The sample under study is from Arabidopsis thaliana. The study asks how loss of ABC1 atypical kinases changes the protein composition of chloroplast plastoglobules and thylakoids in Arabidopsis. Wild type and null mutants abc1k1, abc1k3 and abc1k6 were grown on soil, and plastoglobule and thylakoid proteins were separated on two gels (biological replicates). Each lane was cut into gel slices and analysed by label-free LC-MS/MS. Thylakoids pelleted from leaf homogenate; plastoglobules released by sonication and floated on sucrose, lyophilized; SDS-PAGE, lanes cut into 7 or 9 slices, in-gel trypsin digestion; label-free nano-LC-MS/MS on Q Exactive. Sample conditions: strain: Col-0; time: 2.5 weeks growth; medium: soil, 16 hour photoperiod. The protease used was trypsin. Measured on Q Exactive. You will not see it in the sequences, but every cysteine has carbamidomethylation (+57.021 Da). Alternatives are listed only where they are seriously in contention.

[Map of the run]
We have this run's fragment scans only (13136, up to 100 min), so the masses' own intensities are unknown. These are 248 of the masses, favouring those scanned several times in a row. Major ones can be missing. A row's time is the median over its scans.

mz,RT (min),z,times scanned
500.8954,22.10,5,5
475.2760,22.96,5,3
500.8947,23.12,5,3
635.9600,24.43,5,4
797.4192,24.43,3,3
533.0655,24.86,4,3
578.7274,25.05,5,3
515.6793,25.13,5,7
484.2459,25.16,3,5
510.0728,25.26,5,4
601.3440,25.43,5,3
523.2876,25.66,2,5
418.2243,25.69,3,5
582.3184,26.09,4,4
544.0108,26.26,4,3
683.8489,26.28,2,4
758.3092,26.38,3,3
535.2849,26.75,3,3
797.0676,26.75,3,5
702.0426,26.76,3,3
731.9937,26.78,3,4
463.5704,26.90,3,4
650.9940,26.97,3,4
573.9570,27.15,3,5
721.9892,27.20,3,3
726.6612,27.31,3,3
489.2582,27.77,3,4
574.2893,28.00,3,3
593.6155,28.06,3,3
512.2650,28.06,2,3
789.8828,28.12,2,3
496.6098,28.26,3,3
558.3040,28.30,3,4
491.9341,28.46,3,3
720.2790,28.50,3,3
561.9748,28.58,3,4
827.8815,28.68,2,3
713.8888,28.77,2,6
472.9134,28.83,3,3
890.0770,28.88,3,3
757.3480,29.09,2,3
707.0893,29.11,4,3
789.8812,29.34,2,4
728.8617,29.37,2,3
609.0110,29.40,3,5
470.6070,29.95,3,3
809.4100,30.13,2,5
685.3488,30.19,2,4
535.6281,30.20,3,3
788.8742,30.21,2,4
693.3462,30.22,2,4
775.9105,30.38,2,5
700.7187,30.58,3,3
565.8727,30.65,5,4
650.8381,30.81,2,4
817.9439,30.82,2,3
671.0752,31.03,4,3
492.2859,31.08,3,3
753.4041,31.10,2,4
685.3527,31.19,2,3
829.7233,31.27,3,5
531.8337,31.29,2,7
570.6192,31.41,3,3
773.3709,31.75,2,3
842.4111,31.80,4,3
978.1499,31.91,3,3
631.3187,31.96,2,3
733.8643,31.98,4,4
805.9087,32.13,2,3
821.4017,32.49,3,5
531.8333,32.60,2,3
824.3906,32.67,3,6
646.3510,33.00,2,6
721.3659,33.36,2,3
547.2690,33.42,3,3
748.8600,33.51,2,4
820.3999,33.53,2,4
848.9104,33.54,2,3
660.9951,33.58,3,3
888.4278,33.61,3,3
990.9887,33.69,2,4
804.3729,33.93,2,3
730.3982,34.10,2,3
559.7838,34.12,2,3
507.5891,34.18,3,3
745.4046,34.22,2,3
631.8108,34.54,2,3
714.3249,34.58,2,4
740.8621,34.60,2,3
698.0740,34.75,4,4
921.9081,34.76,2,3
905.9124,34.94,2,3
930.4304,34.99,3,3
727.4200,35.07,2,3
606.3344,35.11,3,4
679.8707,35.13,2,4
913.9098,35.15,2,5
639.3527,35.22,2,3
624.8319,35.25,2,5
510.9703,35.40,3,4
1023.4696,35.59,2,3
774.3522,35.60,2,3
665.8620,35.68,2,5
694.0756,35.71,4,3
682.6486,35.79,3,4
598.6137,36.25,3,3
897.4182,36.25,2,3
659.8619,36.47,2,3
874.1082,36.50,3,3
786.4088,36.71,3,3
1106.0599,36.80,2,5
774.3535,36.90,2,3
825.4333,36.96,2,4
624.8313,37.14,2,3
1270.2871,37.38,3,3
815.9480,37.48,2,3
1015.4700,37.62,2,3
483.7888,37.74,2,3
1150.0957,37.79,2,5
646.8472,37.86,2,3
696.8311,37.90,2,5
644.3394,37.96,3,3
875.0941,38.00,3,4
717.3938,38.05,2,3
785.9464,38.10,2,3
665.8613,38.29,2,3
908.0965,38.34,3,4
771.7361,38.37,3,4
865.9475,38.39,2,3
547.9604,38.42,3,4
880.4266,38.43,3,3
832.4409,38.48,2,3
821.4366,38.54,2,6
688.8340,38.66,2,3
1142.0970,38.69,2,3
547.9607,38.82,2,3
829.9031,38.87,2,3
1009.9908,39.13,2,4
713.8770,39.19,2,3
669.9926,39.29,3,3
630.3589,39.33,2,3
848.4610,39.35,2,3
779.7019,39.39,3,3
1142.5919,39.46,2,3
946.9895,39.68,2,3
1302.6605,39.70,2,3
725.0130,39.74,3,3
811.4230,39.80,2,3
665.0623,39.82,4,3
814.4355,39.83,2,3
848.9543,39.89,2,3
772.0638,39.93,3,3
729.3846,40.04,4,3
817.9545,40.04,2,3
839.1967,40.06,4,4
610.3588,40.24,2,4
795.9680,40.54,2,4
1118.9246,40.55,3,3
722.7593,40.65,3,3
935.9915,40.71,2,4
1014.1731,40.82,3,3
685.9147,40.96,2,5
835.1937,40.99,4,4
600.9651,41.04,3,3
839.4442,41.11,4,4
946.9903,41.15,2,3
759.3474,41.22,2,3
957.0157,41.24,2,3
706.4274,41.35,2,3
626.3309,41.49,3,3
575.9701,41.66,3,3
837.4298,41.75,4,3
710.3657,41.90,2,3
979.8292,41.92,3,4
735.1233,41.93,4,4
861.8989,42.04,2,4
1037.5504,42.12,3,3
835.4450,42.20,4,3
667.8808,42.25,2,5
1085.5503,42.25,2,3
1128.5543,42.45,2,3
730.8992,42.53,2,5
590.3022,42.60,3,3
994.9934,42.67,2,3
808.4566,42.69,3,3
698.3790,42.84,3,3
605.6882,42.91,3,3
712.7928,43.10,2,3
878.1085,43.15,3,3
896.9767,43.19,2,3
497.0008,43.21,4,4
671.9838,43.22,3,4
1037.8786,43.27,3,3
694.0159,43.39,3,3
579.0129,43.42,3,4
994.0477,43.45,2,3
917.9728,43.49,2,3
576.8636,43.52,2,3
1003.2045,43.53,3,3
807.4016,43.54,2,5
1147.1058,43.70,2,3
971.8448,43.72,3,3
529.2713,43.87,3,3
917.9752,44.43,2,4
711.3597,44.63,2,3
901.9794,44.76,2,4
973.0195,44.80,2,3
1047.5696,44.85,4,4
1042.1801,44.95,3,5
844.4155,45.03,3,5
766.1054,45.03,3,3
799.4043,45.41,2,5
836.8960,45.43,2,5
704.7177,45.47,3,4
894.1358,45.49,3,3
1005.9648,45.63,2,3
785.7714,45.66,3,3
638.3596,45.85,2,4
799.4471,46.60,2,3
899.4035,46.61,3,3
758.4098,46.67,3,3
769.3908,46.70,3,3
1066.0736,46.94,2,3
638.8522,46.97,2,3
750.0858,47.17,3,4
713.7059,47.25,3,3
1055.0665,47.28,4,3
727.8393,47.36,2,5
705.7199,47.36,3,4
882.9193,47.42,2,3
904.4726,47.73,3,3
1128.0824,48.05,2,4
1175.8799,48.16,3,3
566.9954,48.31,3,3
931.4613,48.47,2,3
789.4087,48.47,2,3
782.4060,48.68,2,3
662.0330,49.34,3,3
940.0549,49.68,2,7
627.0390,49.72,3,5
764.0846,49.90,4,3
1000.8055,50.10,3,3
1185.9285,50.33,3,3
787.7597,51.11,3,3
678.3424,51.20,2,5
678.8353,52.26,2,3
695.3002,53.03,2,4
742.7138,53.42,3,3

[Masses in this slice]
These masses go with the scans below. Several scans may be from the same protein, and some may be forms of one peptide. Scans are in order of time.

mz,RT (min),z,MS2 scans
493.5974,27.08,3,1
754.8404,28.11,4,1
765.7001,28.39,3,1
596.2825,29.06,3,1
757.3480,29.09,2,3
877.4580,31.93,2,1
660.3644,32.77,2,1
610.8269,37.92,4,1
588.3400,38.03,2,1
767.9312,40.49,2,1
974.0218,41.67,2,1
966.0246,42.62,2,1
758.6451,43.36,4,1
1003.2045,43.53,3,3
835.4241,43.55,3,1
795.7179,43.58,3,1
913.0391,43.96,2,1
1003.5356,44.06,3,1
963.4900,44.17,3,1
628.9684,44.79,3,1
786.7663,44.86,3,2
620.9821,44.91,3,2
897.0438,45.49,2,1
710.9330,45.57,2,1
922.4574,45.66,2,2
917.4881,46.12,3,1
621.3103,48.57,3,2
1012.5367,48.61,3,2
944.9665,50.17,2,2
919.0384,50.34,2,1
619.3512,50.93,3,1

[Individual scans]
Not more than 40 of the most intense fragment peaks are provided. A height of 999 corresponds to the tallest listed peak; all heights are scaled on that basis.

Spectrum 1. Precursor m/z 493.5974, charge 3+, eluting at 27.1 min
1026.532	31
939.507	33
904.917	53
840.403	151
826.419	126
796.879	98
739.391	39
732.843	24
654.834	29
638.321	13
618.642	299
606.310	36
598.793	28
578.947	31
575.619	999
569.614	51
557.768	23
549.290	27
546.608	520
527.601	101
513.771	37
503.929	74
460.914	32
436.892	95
Fragment matches:
mz,ion
436.892,y13^3
513.771,y10^2
549.290,y11^2
606.310,y12^2
654.834,y13^2
739.391,y7
826.419,y8
939.507,y9
1026.532,y10
Best candidate: VAPNASLSGDVHVGR
Probability correct: 90%

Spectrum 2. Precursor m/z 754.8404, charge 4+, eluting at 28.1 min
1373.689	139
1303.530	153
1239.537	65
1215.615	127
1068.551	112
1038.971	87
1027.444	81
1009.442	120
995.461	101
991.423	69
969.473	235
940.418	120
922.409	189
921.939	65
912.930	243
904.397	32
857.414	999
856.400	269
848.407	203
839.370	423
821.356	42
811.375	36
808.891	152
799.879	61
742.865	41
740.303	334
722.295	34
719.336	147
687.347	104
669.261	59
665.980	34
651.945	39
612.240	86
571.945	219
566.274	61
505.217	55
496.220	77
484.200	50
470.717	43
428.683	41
Fragment matches:
mz,ion
470.717,b10^2
505.217,b11-H2O^2
571.945,y15^3
612.240,b6
669.261,b7
687.347,y12^2
719.336,y6
722.295,b8-H2O
740.303,b8
742.865,y13-H2O^2
799.879,y14-H2O^2
808.891,y14^2
811.375,a9
821.356,b9-H2O
839.370,b9
848.407,y15-H2O^2
856.400,y7
857.414,y15^2
912.930,y16-H2O^2
921.939,y16^2
922.409,b10-H2O
940.418,b10
969.473,y8
995.461,y17^2
1009.442,b11-H2O
1027.444,b11
1038.971,y18^2
1068.551,y9
1215.615,y10
1239.537,b13-CH4SO
1303.530,b13
1373.689,y12
Best candidate: DGSSHQGAVTSM(ox)EPNEGTFVLHNENNTK
Probability correct: 99%

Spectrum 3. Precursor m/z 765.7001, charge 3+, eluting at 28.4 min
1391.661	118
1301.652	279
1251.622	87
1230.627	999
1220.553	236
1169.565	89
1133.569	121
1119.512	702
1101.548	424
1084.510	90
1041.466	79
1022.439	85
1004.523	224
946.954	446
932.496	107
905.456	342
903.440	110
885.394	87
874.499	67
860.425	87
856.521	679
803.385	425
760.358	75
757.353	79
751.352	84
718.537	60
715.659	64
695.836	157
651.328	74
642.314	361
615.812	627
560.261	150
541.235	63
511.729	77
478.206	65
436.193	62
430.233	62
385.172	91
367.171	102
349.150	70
Fragment matches:
mz,ion
385.172,b4-H2O
430.233,y4
478.206,int. PHQD
511.729,y9^2
560.261,y10^2
642.314,y6
695.836,y13^2
751.352,y14-NH3^2
803.385,y15^2
885.394,y8
903.440,y17^2
946.954,y18^2
1022.439,y9
1119.512,y10
1220.553,y11
Best candidate: EATTSSLSQGLTPHQDPDDAPK
Probability correct: 90%
Probable second peptide in the scan: EVAPEVTTQAEEVK (2+, m/z 765.39): y8 905.456, y9 1004.523, y10 1133.569, y11 1230.627

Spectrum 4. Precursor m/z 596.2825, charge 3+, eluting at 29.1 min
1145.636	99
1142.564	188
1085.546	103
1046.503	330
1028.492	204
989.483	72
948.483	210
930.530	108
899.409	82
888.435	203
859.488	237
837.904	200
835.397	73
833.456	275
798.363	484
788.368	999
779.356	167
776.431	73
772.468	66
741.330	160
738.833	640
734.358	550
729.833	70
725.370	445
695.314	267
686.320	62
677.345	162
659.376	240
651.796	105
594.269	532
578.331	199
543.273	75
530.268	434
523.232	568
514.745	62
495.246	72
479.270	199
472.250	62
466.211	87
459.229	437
Fragment matches:
mz,ion
466.211,y4
495.246,b8^2
514.745,b9-H2O^2
523.232,y5
530.268,y6-CH4SO
578.331,b5
594.269,y6
677.345,y7-CH4SO
725.370,b6
734.358,y8-CH4SO
798.363,y8
888.435,b7
899.409,y9
989.483,b8
1028.492,b9-H2O
1046.503,b9
Best candidate: VIHEVM(ox)YTGFAGSM(ox)GR
Probability correct: 99%
Probable second peptide in the scan: IVVSSCGHDGPFGATGVK (3+, m/z 596.63): y8 776.431, y9 833.456, y10 948.483, y11 1085.546, y12 1142.564

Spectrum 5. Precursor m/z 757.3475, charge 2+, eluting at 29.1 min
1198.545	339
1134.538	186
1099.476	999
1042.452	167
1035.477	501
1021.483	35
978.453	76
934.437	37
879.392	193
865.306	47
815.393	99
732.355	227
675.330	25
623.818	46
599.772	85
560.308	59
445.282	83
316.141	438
Fragment matches:
mz,ion
445.282,y4
560.308,y5
599.772,y11^2
675.330,y6
732.355,y7
815.393,y8-CH4SO
879.392,y8
978.453,y9-CH4SO
1035.477,y10-CH4SO
1042.452,y9
1099.476,y10
1198.545,y11
Best candidate: SEVVGYM(ox)GDDNLAK
Probability correct: 99%

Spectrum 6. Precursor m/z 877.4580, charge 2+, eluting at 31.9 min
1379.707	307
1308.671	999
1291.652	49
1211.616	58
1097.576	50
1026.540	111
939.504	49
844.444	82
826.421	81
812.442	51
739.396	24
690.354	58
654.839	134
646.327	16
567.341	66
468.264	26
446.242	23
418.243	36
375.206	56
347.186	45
Compared with scan 1, this peptide measures about 275.13 Da heavier. Shared peaks include that scan's y7, y8, y9, y10 and y13^2.
Fragment matches:
mz,ion
375.206,b4
446.242,b5
468.264,y4
567.341,y5
646.327,y13-NH3^2
654.839,y13^2
690.354,y14^2
739.396,y7
826.421,y8
939.504,y9
1026.540,y10
1097.576,y11
1211.616,y12
1291.652,y13-NH3
1308.671,y13
1379.707,y14
Best candidate: GAFVAPNASLSGDVHVGR
Probability correct: 99%

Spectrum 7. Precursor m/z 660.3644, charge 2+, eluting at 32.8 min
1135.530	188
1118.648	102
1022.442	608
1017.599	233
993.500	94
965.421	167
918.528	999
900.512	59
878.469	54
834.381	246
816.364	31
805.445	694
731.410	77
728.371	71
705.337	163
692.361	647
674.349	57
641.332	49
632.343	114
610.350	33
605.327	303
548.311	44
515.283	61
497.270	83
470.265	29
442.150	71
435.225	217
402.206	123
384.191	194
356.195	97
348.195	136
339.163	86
Fragment matches:
mz,ion
348.195,y4
384.191,b4-H2O
402.206,b4
435.225,y5
497.270,b5-H2O
515.283,b5
548.311,y6
605.327,y7
610.350,b6-H2O
674.349,y8-H2O
692.361,y8
805.445,y9
900.512,y10-H2O
918.528,y10
1017.599,y11
1118.648,y12
Best candidate: SNTVLLSGLSGSGK
Probability correct: 99%

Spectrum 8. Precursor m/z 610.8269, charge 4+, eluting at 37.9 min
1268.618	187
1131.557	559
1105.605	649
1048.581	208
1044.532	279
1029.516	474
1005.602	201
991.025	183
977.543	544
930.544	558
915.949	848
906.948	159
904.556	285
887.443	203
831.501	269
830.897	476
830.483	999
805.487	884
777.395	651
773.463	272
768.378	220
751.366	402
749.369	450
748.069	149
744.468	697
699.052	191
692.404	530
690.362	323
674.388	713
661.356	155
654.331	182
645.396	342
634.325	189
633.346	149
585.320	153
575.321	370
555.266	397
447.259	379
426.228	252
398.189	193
Fragment matches:
mz,ion
426.228,y4
447.259,int. LGLY
555.266,y5
654.331,y6
749.369,y14^2
768.378,y7
830.897,y15^2
887.443,y16^2
906.948,y17-H2O^2
915.949,y17^2
1029.516,y20^2
1044.532,y9
1131.557,y10
1268.618,y11
Best candidate: VGIIGGLGLYGATHSLYNVEGGHR
Probability correct: 99%

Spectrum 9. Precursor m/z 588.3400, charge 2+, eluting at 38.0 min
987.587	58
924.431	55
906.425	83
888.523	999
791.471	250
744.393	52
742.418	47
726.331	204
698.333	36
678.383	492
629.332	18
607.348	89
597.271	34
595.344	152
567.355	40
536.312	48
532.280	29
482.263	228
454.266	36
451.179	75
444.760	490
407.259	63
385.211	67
Fragment matches:
mz,ion
385.211,b4
407.259,y3
444.760,y8^2
482.263,int. PIAAE
536.312,y4
595.344,int. PIAAEI
607.348,y5
678.383,y6
791.471,y7
888.523,y8
987.587,y9
Best candidate: STVPIAAEIFK
Probability correct: 99%

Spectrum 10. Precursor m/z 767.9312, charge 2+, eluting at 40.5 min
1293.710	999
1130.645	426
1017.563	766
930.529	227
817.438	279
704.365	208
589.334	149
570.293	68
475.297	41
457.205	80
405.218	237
Fragment matches:
mz,ion
405.218,b3
457.205,int. LDNN
589.334,y5
704.365,y6
817.438,y7
930.529,y8
1017.563,y9
1130.645,y10
1293.710,y11
Best candidate: LQYLSLLDNNITK
Probability correct: 99%

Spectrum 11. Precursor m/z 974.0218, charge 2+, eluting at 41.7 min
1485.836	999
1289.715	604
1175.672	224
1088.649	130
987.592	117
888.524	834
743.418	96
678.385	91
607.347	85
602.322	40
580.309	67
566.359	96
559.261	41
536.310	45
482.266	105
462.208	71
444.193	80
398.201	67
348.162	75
Compared with scan 9, this peptide measures about 771.36 Da heavier. Recurring here: that scan's y4, y5, y6, y8 and y9.
Fragment matches:
mz,ion
348.162,b3
444.193,b4-H2O
462.208,b4
482.266,int. PIAAE
536.310,y4
559.261,b5
607.347,y5
678.385,y6
743.418,y14^2
888.524,y8
987.592,y9
1088.649,y10
1175.672,y11
1289.715,y12
1485.836,y14
Best candidate: M(ox)ISNPVNSTVPIAAEIFK
Probability correct: 99%

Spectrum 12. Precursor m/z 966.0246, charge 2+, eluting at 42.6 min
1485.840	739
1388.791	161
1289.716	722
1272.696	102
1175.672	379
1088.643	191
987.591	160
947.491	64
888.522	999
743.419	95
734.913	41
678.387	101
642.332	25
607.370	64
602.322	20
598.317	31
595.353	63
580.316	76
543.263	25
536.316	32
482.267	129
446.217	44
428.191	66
Compared with scan 11, this peptide measures about 15.99 Da lighter. Shared peaks include that scan's y6, y8, y9, y10, y11, y12, y14 and y14^2. Shifted by that mass: scan 11's b5 to 543.263.
Fragment matches:
mz,ion
482.267,int. PIAAE
536.316,y4
543.263,b5
595.353,int. PIAAEI
642.332,b6
678.387,y6
734.913,y14-NH3^2
743.419,y14^2
888.522,y8
987.591,y9
1088.643,y10
1175.672,y11
1272.696,y12-NH3
1289.716,y12
1388.791,y13
1485.840,y14
Best candidate: MISNPVNSTVPIAAEIFK
Probability correct: 99%

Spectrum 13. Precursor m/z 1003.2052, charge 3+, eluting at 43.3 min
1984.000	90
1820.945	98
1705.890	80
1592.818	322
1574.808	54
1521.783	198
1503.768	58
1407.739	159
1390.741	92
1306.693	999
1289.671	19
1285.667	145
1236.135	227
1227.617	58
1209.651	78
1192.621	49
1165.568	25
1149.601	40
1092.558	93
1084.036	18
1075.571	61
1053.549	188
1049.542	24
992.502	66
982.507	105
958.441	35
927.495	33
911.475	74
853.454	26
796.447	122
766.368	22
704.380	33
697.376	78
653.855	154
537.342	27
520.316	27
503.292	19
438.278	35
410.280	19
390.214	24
Fragment matches:
mz,ion
390.214,y3
410.280,a4
438.278,b4
503.292,y4
520.316,b5-NH3
537.342,b5
653.855,y13^2
697.376,y6
704.380,y14^2
796.447,y7
853.454,y17^2
911.475,y8
927.495,y27^3
982.507,y9
992.502,y19^2
1053.549,y10
1084.036,y21-NH3^2
1092.558,y21^2
1192.621,y23^2
1209.651,y12
1227.617,y24-NH3^2
1236.135,y24^2
1285.667,y25^2
1289.671,y13-NH3
1306.693,y13
1390.741,y27^2
1407.739,y14
1503.768,y15-H2O
1521.783,y15
1574.808,y16-H2O
1592.818,y16
1705.890,y17
1820.945,y18
1984.000,y19
Best candidate: LNPLVSSLSLYDIANTPGVAADVGHINTR
Probability correct: 99%

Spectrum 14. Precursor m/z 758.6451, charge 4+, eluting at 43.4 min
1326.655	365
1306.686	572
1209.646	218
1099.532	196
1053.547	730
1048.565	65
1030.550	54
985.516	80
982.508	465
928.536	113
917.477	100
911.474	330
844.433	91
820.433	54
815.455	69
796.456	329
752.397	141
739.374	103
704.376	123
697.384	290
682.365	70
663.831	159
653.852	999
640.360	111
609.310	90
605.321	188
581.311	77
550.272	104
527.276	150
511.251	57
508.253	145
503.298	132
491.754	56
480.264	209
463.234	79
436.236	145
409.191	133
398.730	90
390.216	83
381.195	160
Fragment matches:
mz,ion
390.216,y3
398.730,y7^2
436.236,y13^3
491.754,y9^2
503.298,y4
511.251,int. PGVAAD
527.276,y10^2
605.321,y12^2
640.360,y5
653.852,y13^2
697.384,y6
704.376,y14^2
752.397,y15-H2O^2
796.456,y7
844.433,y17-H2O^2
911.474,y8
982.508,y9
1053.547,y10
1209.646,y12
1306.686,y13
1326.655,b12
Best candidate: LNPLVSSLSLYDIANTPGVAADVGHINTR, carrying an aluminium ion in place of three protons (+23.958 Da) at an undetermined site
Probability correct: 40%

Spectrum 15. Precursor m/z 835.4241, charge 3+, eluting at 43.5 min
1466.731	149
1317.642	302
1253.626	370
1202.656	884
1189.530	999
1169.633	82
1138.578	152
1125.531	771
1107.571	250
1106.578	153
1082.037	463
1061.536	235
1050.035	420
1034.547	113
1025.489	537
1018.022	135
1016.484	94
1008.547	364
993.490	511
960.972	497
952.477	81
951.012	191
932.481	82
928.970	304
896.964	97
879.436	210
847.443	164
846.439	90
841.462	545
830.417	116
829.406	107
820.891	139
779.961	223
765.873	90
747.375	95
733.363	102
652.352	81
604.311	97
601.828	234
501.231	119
Fragment matches:
mz,ion
765.873,y12^2
820.891,y13-H2O^2
847.443,y14-CH4SO^2
879.436,y14^2
928.970,y15-CH4SO^2
960.972,y15^2
993.490,y16-CH4SO^2
1016.484,y16-H2O^2
1025.489,y16^2
1050.035,y17-CH4SO^2
1082.037,y17^2
1106.578,y18-CH4SO^2
1125.531,y9-CH4SO
1138.578,y18^2
1169.633,b10-H2O
1189.530,y9
1253.626,y10-CH4SO
1317.642,y10
Best candidate: DILLEYVQNVKPEFM(ox)EM(ox)FVK
Probability correct: 90%

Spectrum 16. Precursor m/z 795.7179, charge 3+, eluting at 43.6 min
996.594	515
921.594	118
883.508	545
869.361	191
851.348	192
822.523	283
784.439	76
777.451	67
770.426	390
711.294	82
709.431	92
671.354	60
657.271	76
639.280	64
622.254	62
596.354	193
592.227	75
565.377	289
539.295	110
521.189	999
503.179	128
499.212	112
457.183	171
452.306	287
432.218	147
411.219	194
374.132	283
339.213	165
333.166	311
Fragment matches:
mz,ion
432.218,b4
499.212,int. PATND
503.179,y4-H2O
521.189,y4
592.227,y5
770.426,b8
883.508,b9
996.594,b10
Best candidate: FGQVPAGLIIPDPATNDSAPM(ox)EE
Probability correct: 90%

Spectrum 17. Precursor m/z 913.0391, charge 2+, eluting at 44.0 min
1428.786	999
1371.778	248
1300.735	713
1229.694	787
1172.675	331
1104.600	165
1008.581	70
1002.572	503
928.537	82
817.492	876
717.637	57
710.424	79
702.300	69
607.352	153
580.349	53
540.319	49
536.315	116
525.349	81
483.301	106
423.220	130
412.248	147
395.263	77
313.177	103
Fragment matches:
mz,ion
525.349,b6
536.315,y4
607.352,y5
710.424,b9
817.492,y7
928.537,y8-NH3
1002.572,y9
1008.581,b12
1172.675,y11
1229.694,y12
1300.735,y13
1371.778,y14
1428.786,y15
Best candidate: VAILGAAGGIGQPLALLM(diox)K
Probability correct: 85%

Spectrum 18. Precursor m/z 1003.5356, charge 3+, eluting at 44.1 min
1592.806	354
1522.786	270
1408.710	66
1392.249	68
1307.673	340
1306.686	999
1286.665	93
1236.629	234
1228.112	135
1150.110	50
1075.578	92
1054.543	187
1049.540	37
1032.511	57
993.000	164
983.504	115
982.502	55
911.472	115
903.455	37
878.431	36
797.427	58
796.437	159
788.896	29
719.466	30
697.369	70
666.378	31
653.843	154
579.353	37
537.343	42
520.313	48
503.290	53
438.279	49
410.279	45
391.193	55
Relative to scan 13, the neutral mass is about 0.99 Da heavier. Recurring here: scan 13's b5, y4, y6, y7, y8, y9, y13 and y13^2. Shifted by that mass, divided by the ion's charge: that scan's y15 to 1522.786, y19^2 to 993.000, y24^2 to 1236.629.
Fragment matches:
mz,ion
410.279,a4
438.279,b4
503.290,y4
520.313,b5-NH3
537.343,b5
653.843,y13^2
697.369,y6
788.896,y16-NH3^2
796.437,y7
911.472,y8
982.502,y9
993.000,y19^2
1049.540,y20^2
1228.112,y24-NH3^2
1236.629,y24^2
1306.686,y13
1408.710,b28-H2O^2
1522.786,y15
Best candidate: LNPLVSSLSLYDIAN(deam)TPGVAADVGHINTR
Probability correct: 60%

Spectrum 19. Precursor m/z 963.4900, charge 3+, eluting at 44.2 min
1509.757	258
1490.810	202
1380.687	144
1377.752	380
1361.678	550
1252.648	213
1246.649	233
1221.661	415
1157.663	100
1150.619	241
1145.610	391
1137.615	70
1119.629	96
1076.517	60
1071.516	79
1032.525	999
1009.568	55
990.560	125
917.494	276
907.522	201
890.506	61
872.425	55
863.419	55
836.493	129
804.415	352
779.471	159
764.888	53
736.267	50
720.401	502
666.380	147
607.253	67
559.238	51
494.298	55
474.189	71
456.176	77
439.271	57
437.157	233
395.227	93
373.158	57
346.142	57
Fragment matches:
mz,ion
666.380,b6
779.471,b7
804.415,y7
836.493,b8
890.506,b9-NH3
907.522,b9
917.494,y8
990.560,b10-H2O
1032.525,y9
1137.615,b11
1145.610,y10
1246.649,y11
1252.648,b12
1361.678,y12
1380.687,b13
1509.757,b14-H2O
Best candidate: IPVIENLGATEDQFDTIDLSDNEIVK
Probability correct: 99%

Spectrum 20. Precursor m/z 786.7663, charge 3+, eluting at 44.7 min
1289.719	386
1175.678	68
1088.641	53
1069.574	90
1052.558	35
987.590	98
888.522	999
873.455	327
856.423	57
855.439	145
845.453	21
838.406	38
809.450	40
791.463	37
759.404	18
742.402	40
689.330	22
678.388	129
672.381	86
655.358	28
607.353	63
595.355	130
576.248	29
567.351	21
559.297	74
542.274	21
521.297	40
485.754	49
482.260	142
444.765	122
Relative to scan 11, the neutral mass is about 411.25 Da heavier. Recurring here: that scan's y5, y6, y8, y9, y10, y11 and y12. Shifted by that mass: that scan's b3 to 759.404 (b7 here), b4 to 873.455 (b8 here).
Fragment matches:
mz,ion
444.765,y8^2
542.274,b5-NH3
559.297,b5
607.353,y5
655.358,b6-NH3
672.381,b6
678.388,y6
759.404,b7
791.463,y7
855.439,b8-H2O
856.423,b8-NH3
873.455,b8
888.522,y8
987.590,y9
1052.558,b10-NH3
1069.574,b10
1088.641,y10
1175.678,y11
1289.719,y12
Best candidate: ALINM(ox)ISNPVNSTVPIAAEIFK
Probability correct: 99%

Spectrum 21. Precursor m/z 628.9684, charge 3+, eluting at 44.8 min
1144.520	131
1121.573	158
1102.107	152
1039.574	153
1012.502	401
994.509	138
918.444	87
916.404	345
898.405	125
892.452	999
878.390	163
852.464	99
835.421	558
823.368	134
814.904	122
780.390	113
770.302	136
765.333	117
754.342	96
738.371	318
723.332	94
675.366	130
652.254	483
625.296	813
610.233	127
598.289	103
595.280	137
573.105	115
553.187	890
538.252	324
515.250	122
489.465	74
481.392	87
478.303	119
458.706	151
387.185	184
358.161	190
Fragment matches:
mz,ion
538.252,y4
553.187,b5
652.254,b6
738.371,y6
765.333,b7
835.421,y7
892.452,y8
Best candidate: NGVEEVLDLGPLSDFEK + an aluminium ion in place of three protons (+23.958 Da) (site open)
Probability correct: 40%

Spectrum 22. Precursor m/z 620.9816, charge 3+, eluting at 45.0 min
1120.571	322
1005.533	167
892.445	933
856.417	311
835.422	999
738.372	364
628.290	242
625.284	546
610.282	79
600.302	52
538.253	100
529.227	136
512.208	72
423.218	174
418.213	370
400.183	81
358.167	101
Fragment matches:
mz,ion
400.183,b4
418.213,y7^2
423.218,y3
512.208,b5-NH3
529.227,b5
538.253,y4
600.302,a6
610.282,b6-H2O
625.284,y5
628.290,b6
738.372,y6
835.422,y7
856.417,b8
892.445,y8
1005.533,y9
1120.571,y10
Best candidate: NGVEEVLDLGPLSDFEK
Probability correct: 99%

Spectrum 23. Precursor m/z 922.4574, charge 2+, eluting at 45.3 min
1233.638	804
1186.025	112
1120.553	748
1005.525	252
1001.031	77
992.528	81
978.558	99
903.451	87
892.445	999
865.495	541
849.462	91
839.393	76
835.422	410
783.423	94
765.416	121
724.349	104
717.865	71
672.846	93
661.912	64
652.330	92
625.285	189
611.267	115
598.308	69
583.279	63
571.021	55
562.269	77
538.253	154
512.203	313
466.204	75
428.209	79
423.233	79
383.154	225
Compared with scan 22, the neutral mass is about 17.02 Da lighter. Recurring here: that scan's y4, y5, y7, y8, y9 and y10. Moved by the same mass: scan 22's b4 to 383.154, b5 to 512.203, b6 to 611.267.
Fragment matches:
mz,ion
383.154,b4
512.203,b5
538.253,y4
611.267,b6
625.285,y5
724.349,b7
835.422,y7
892.445,y8
1005.525,y9
1120.553,y10
1233.638,y11
Best candidate: N(-nh3)GVEEVLDLGPLSDFEK
Probability correct: 70%

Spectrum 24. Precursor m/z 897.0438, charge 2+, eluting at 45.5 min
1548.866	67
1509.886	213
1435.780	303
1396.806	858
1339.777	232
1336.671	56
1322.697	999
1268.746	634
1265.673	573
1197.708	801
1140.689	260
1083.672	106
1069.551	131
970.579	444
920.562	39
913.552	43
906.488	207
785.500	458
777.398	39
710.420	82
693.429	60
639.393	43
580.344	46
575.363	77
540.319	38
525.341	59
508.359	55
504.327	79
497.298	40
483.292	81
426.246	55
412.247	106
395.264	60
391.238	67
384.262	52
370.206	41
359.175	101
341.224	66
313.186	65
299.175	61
Against scan 17, the neutral mass is about 31.99 Da lighter. The peaks in common include scan 17's b6 and b9. Moved by the same mass: that scan's y4 to 504.327, y5 to 575.363, y7 to 785.500, y9 to 970.579, y11 to 1140.689.
Fragment matches:
mz,ion
299.175,int. IGQ
313.186,int. LGAA
391.238,y3
395.264,int. PLAL
504.327,y4
525.341,b6
575.363,y5
639.393,int. PLALLM
710.420,b9
785.500,y7
913.552,y8
970.579,y9
1083.672,y10
1140.689,y11
1197.708,y12
1268.746,y13
1339.777,y14
1396.806,y15
1509.886,y16
Best candidate: VAILGAAGGIGQPLALLMK
Probability correct: 99%

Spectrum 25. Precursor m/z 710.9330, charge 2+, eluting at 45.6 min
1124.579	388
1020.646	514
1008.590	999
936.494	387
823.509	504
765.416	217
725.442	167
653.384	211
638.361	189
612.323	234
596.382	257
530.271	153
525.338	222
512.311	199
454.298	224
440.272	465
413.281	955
Compared with scan 17, the neutral mass is about 404.21 Da lighter. Recurring here: scan 17's b6 and b12. Shifted by that mass: scan 17's y7 to 413.281 (y4 here).
Fragment matches:
mz,ion
413.281,y4
454.298,b5
525.338,b6
596.382,b7
823.509,b10
1008.590,b12
Best candidate: VAILGAAGGIGQPLAL
Probability correct: 90%

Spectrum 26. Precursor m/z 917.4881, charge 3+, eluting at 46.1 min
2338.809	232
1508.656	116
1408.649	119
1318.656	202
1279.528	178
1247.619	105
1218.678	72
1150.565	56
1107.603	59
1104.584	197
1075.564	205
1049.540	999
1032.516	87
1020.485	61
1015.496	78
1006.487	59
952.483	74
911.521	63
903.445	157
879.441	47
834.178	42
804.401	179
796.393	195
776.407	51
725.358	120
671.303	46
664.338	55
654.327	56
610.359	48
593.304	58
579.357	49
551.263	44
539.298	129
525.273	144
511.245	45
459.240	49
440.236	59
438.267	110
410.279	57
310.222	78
Relative to scan 13, the neutral mass is about 257.15 Da lighter. The peaks in common include scan 13's b4. Shifted by that mass: scan 13's y7 to 539.298 (y5 here), y8 to 654.327 (y6 here), y9 to 725.358 (y7 here), y10 to 796.393 (y8 here), y12 to 952.483 (y10 here).
Fragment matches:
mz,ion
410.279,a4
438.267,b4
525.273,y11^2
539.298,y5
654.327,y6
725.358,y7
796.393,y8
911.521,b9
952.483,y10
1032.516,y11-NH3
1049.540,y11
1247.619,y13-NH3
1318.656,y14-NH3
Best candidate: LNPLVSSLSLYDIANTPGVAADVGHIN
Probability correct: 90%

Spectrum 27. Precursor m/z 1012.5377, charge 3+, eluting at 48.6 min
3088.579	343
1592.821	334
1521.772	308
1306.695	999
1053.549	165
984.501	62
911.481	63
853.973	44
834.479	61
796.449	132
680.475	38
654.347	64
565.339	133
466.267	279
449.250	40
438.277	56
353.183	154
Fragment matches:
mz,ion
353.183,b3
438.277,a4
449.250,b4-NH3
466.267,b4
565.339,b5
796.449,y7
834.479,b8-H2O
911.481,y8
1053.549,y10
1306.695,y13
1521.772,y15
1592.821,y16
Best candidate: (fo)-LNPLVSSLSLYDIANTPGVAADVGHINTR
Probability correct: 40%

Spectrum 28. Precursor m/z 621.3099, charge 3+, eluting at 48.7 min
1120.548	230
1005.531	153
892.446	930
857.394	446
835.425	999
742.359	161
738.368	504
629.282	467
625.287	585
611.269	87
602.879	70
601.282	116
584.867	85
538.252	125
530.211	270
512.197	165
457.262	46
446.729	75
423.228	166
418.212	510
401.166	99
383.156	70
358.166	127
Compared with scan 22, the neutral mass is about 0.98 Da heavier. The peaks in common include that scan's y4, y5, y6, y7, y7^2, y8, y9 and y10. Shifted by that mass: that scan's b4 to 401.166, b5 to 530.211, b6 to 629.282, b8 to 857.394.
Fragment matches:
mz,ion
358.166,int. VEE
383.156,b4-H2O
401.166,b4
418.212,y7^2
423.228,y3
446.729,y8^2
512.197,b5-H2O
530.211,b5
538.252,y4
601.282,a6
611.269,b6-H2O
625.287,y5
629.282,b6
738.368,y6
742.359,b7
835.425,y7
857.394,b8
892.446,y8
1005.531,y9
1120.548,y10
Best candidate: N(deam)GVEEVLDLGPLSDFEK
Probability correct: 98%

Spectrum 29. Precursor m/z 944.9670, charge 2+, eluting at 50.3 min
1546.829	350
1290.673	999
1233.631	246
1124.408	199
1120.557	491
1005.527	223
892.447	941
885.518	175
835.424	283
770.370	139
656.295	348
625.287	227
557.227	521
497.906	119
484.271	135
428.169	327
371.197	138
Compared with scan 22, the neutral mass is about 28.00 Da heavier. Shared peaks include scan 22's y5, y7, y8, y9 and y10. Shifted by that mass: scan 22's b5 to 557.227, b6 to 656.295.
Fragment matches:
mz,ion
557.227,b5
625.287,y5
656.295,b6
835.424,y7
892.447,y8
1005.527,y9
1120.557,y10
1233.631,y11
Best candidate: (fo)-NGVEEVLDLGPLSDFEK
Probability correct: 80%

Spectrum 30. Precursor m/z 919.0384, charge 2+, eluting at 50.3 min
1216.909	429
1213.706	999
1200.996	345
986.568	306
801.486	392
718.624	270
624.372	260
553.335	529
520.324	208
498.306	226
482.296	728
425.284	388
Fragment matches:
mz,ion
425.284,b4
482.296,b5
520.324,y4
553.335,b6
624.372,b7
801.486,y7
986.568,y9
1213.706,y12
Best candidate: (fo)-VAILGAAGGIGQPLALLM(ox)K
Probability correct: 40%

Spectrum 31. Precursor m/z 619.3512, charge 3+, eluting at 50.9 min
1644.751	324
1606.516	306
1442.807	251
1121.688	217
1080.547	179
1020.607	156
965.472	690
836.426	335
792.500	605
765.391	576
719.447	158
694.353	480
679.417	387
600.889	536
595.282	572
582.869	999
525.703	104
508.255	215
Fragment matches:
mz,ion
508.255,y4
595.282,y5
679.417,b7
694.353,y6
765.391,y7
792.500,b8
836.426,y8
965.472,y9
1020.607,b10
Best candidate: LPLGLANLVEAAVSEGFR
Probability correct: 90%

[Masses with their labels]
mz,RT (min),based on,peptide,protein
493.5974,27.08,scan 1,VAPNASLSGDVHVGR,GAMMACA3
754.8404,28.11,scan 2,DGSSHQGAVTSM(ox)EPNEGTFVLHNENNTK,MSF3.15
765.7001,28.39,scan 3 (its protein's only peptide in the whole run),EATTSSLSQGLTPHQDPDDAPK,LCV2 (rests on one peptide)
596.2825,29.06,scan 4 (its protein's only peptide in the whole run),VIHEVM(ox)YTGFAGSM(ox)GR,At1g53070 (rests on one peptide)
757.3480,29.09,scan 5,SEVVGYM(ox)GDDNLAK,At1g53240
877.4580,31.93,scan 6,GAFVAPNASLSGDVHVGR,GAMMACA3
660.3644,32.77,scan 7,SNTVLLSGLSGSGK,MSF3.15
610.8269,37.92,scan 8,VGIIGGLGLYGATHSLYNVEGGHR,PHB1
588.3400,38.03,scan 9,STVPIAAEIFK,At1g53240 (or a close relative)
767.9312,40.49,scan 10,LQYLSLLDNNITK,U2A'
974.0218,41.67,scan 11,M(ox)ISNPVNSTVPIAAEIFK,At1g53240 (or a close relative)
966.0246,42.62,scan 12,MISNPVNSTVPIAAEIFK,At1g53240 (or a close relative)
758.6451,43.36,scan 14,"LNPLVSSLSLYDIANTPGVAADVGHINTR, carrying an aluminium ion in place of three protons (+23.958 Da) at an undetermined site (only a guess)","At1g53240 (or a close relative), if the peptide is right"
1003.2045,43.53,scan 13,LNPLVSSLSLYDIANTPGVAADVGHINTR,At1g53240 (or a close relative)
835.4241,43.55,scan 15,DILLEYVQNVKPEFM(ox)EM(ox)FVK,F24D7.19
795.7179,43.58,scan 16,FGQVPAGLIIPDPATNDSAPM(ox)EE,U2A'
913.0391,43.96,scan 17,VAILGAAGGIGQPLALLM(diox)K,At1g53240
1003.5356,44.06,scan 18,LNPLVSSLSLYDIAN(deam)TPGVAADVGHINTR (uncertain),"At1g53240 (or a close relative), if the peptide is right"
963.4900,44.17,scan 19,IPVIENLGATEDQFDTIDLSDNEIVK,U2A'
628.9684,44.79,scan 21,NGVEEVLDLGPLSDFEK with an aluminium ion in place of three protons (+23.958 Da); the site is not settled (only a guess),"At1g53240 (or a close relative), if the peptide is right"
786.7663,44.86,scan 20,ALINM(ox)ISNPVNSTVPIAAEIFK,At1g53240
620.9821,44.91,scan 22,NGVEEVLDLGPLSDFEK,At1g53240 (or a close relative)
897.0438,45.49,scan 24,VAILGAAGGIGQPLALLMK,At1g53240
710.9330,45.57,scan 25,VAILGAAGGIGQPLAL,At1g53240
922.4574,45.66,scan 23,N(-nh3)GVEEVLDLGPLSDFEK (uncertain),"At1g53240 (or a close relative), if the peptide is right"
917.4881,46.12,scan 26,LNPLVSSLSLYDIANTPGVAADVGHIN,At1g53240 (or a close relative)
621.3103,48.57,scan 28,N(deam)GVEEVLDLGPLSDFEK,At1g53240 (or a close relative)
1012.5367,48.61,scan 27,(fo)-LNPLVSSLSLYDIANTPGVAADVGHINTR (only a guess),"At1g53240 (or a close relative), if the peptide is right"
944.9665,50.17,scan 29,(fo)-NGVEEVLDLGPLSDFEK (uncertain),"At1g53240 (or a close relative), if the peptide is right"
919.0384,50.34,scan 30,(fo)-VAILGAAGGIGQPLALLM(ox)K (only a guess),"At1g53240, if the peptide is right"
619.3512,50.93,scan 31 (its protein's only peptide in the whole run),LPLGLANLVEAAVSEGFR,NUDT7 (rests on one peptide)

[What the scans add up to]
- Scans 1 and 6: 2 peptides of Gamma carbonic anhydrase 3, mitochondrial (GAMMACA3, Q94AU7). These scans cover residues 58-75 of its 258 residues.
- Scans 2 and 7: 2 peptides of Signal recognition particle receptor subunit beta (MSF3.15, A0A1P8AY88). These scans cover residues 65-78 and 87-114 of its 270 residues.
- Scans 5, 9, 11, 12, 13, 17, 20, 22, 24, 25, 26 and 28: 9 peptides of Malate dehydrogenase 1, mitochondrial (At1g53240, Q9ZP06). These scans cover residues 32-93, 140-161 and 302-318 of its 341 residues. 5 of the peptides could also come from a close relative. Scans 14, 18, 21, 23, 27, 29 and 30 may belong here too.
- Scans 10, 16 and 19: 3 peptides of U2 small nuclear ribonucleoprotein A' (U2A', P43333). These scans cover residues 31-56, 115-127 and 227-249 of its 249 residues.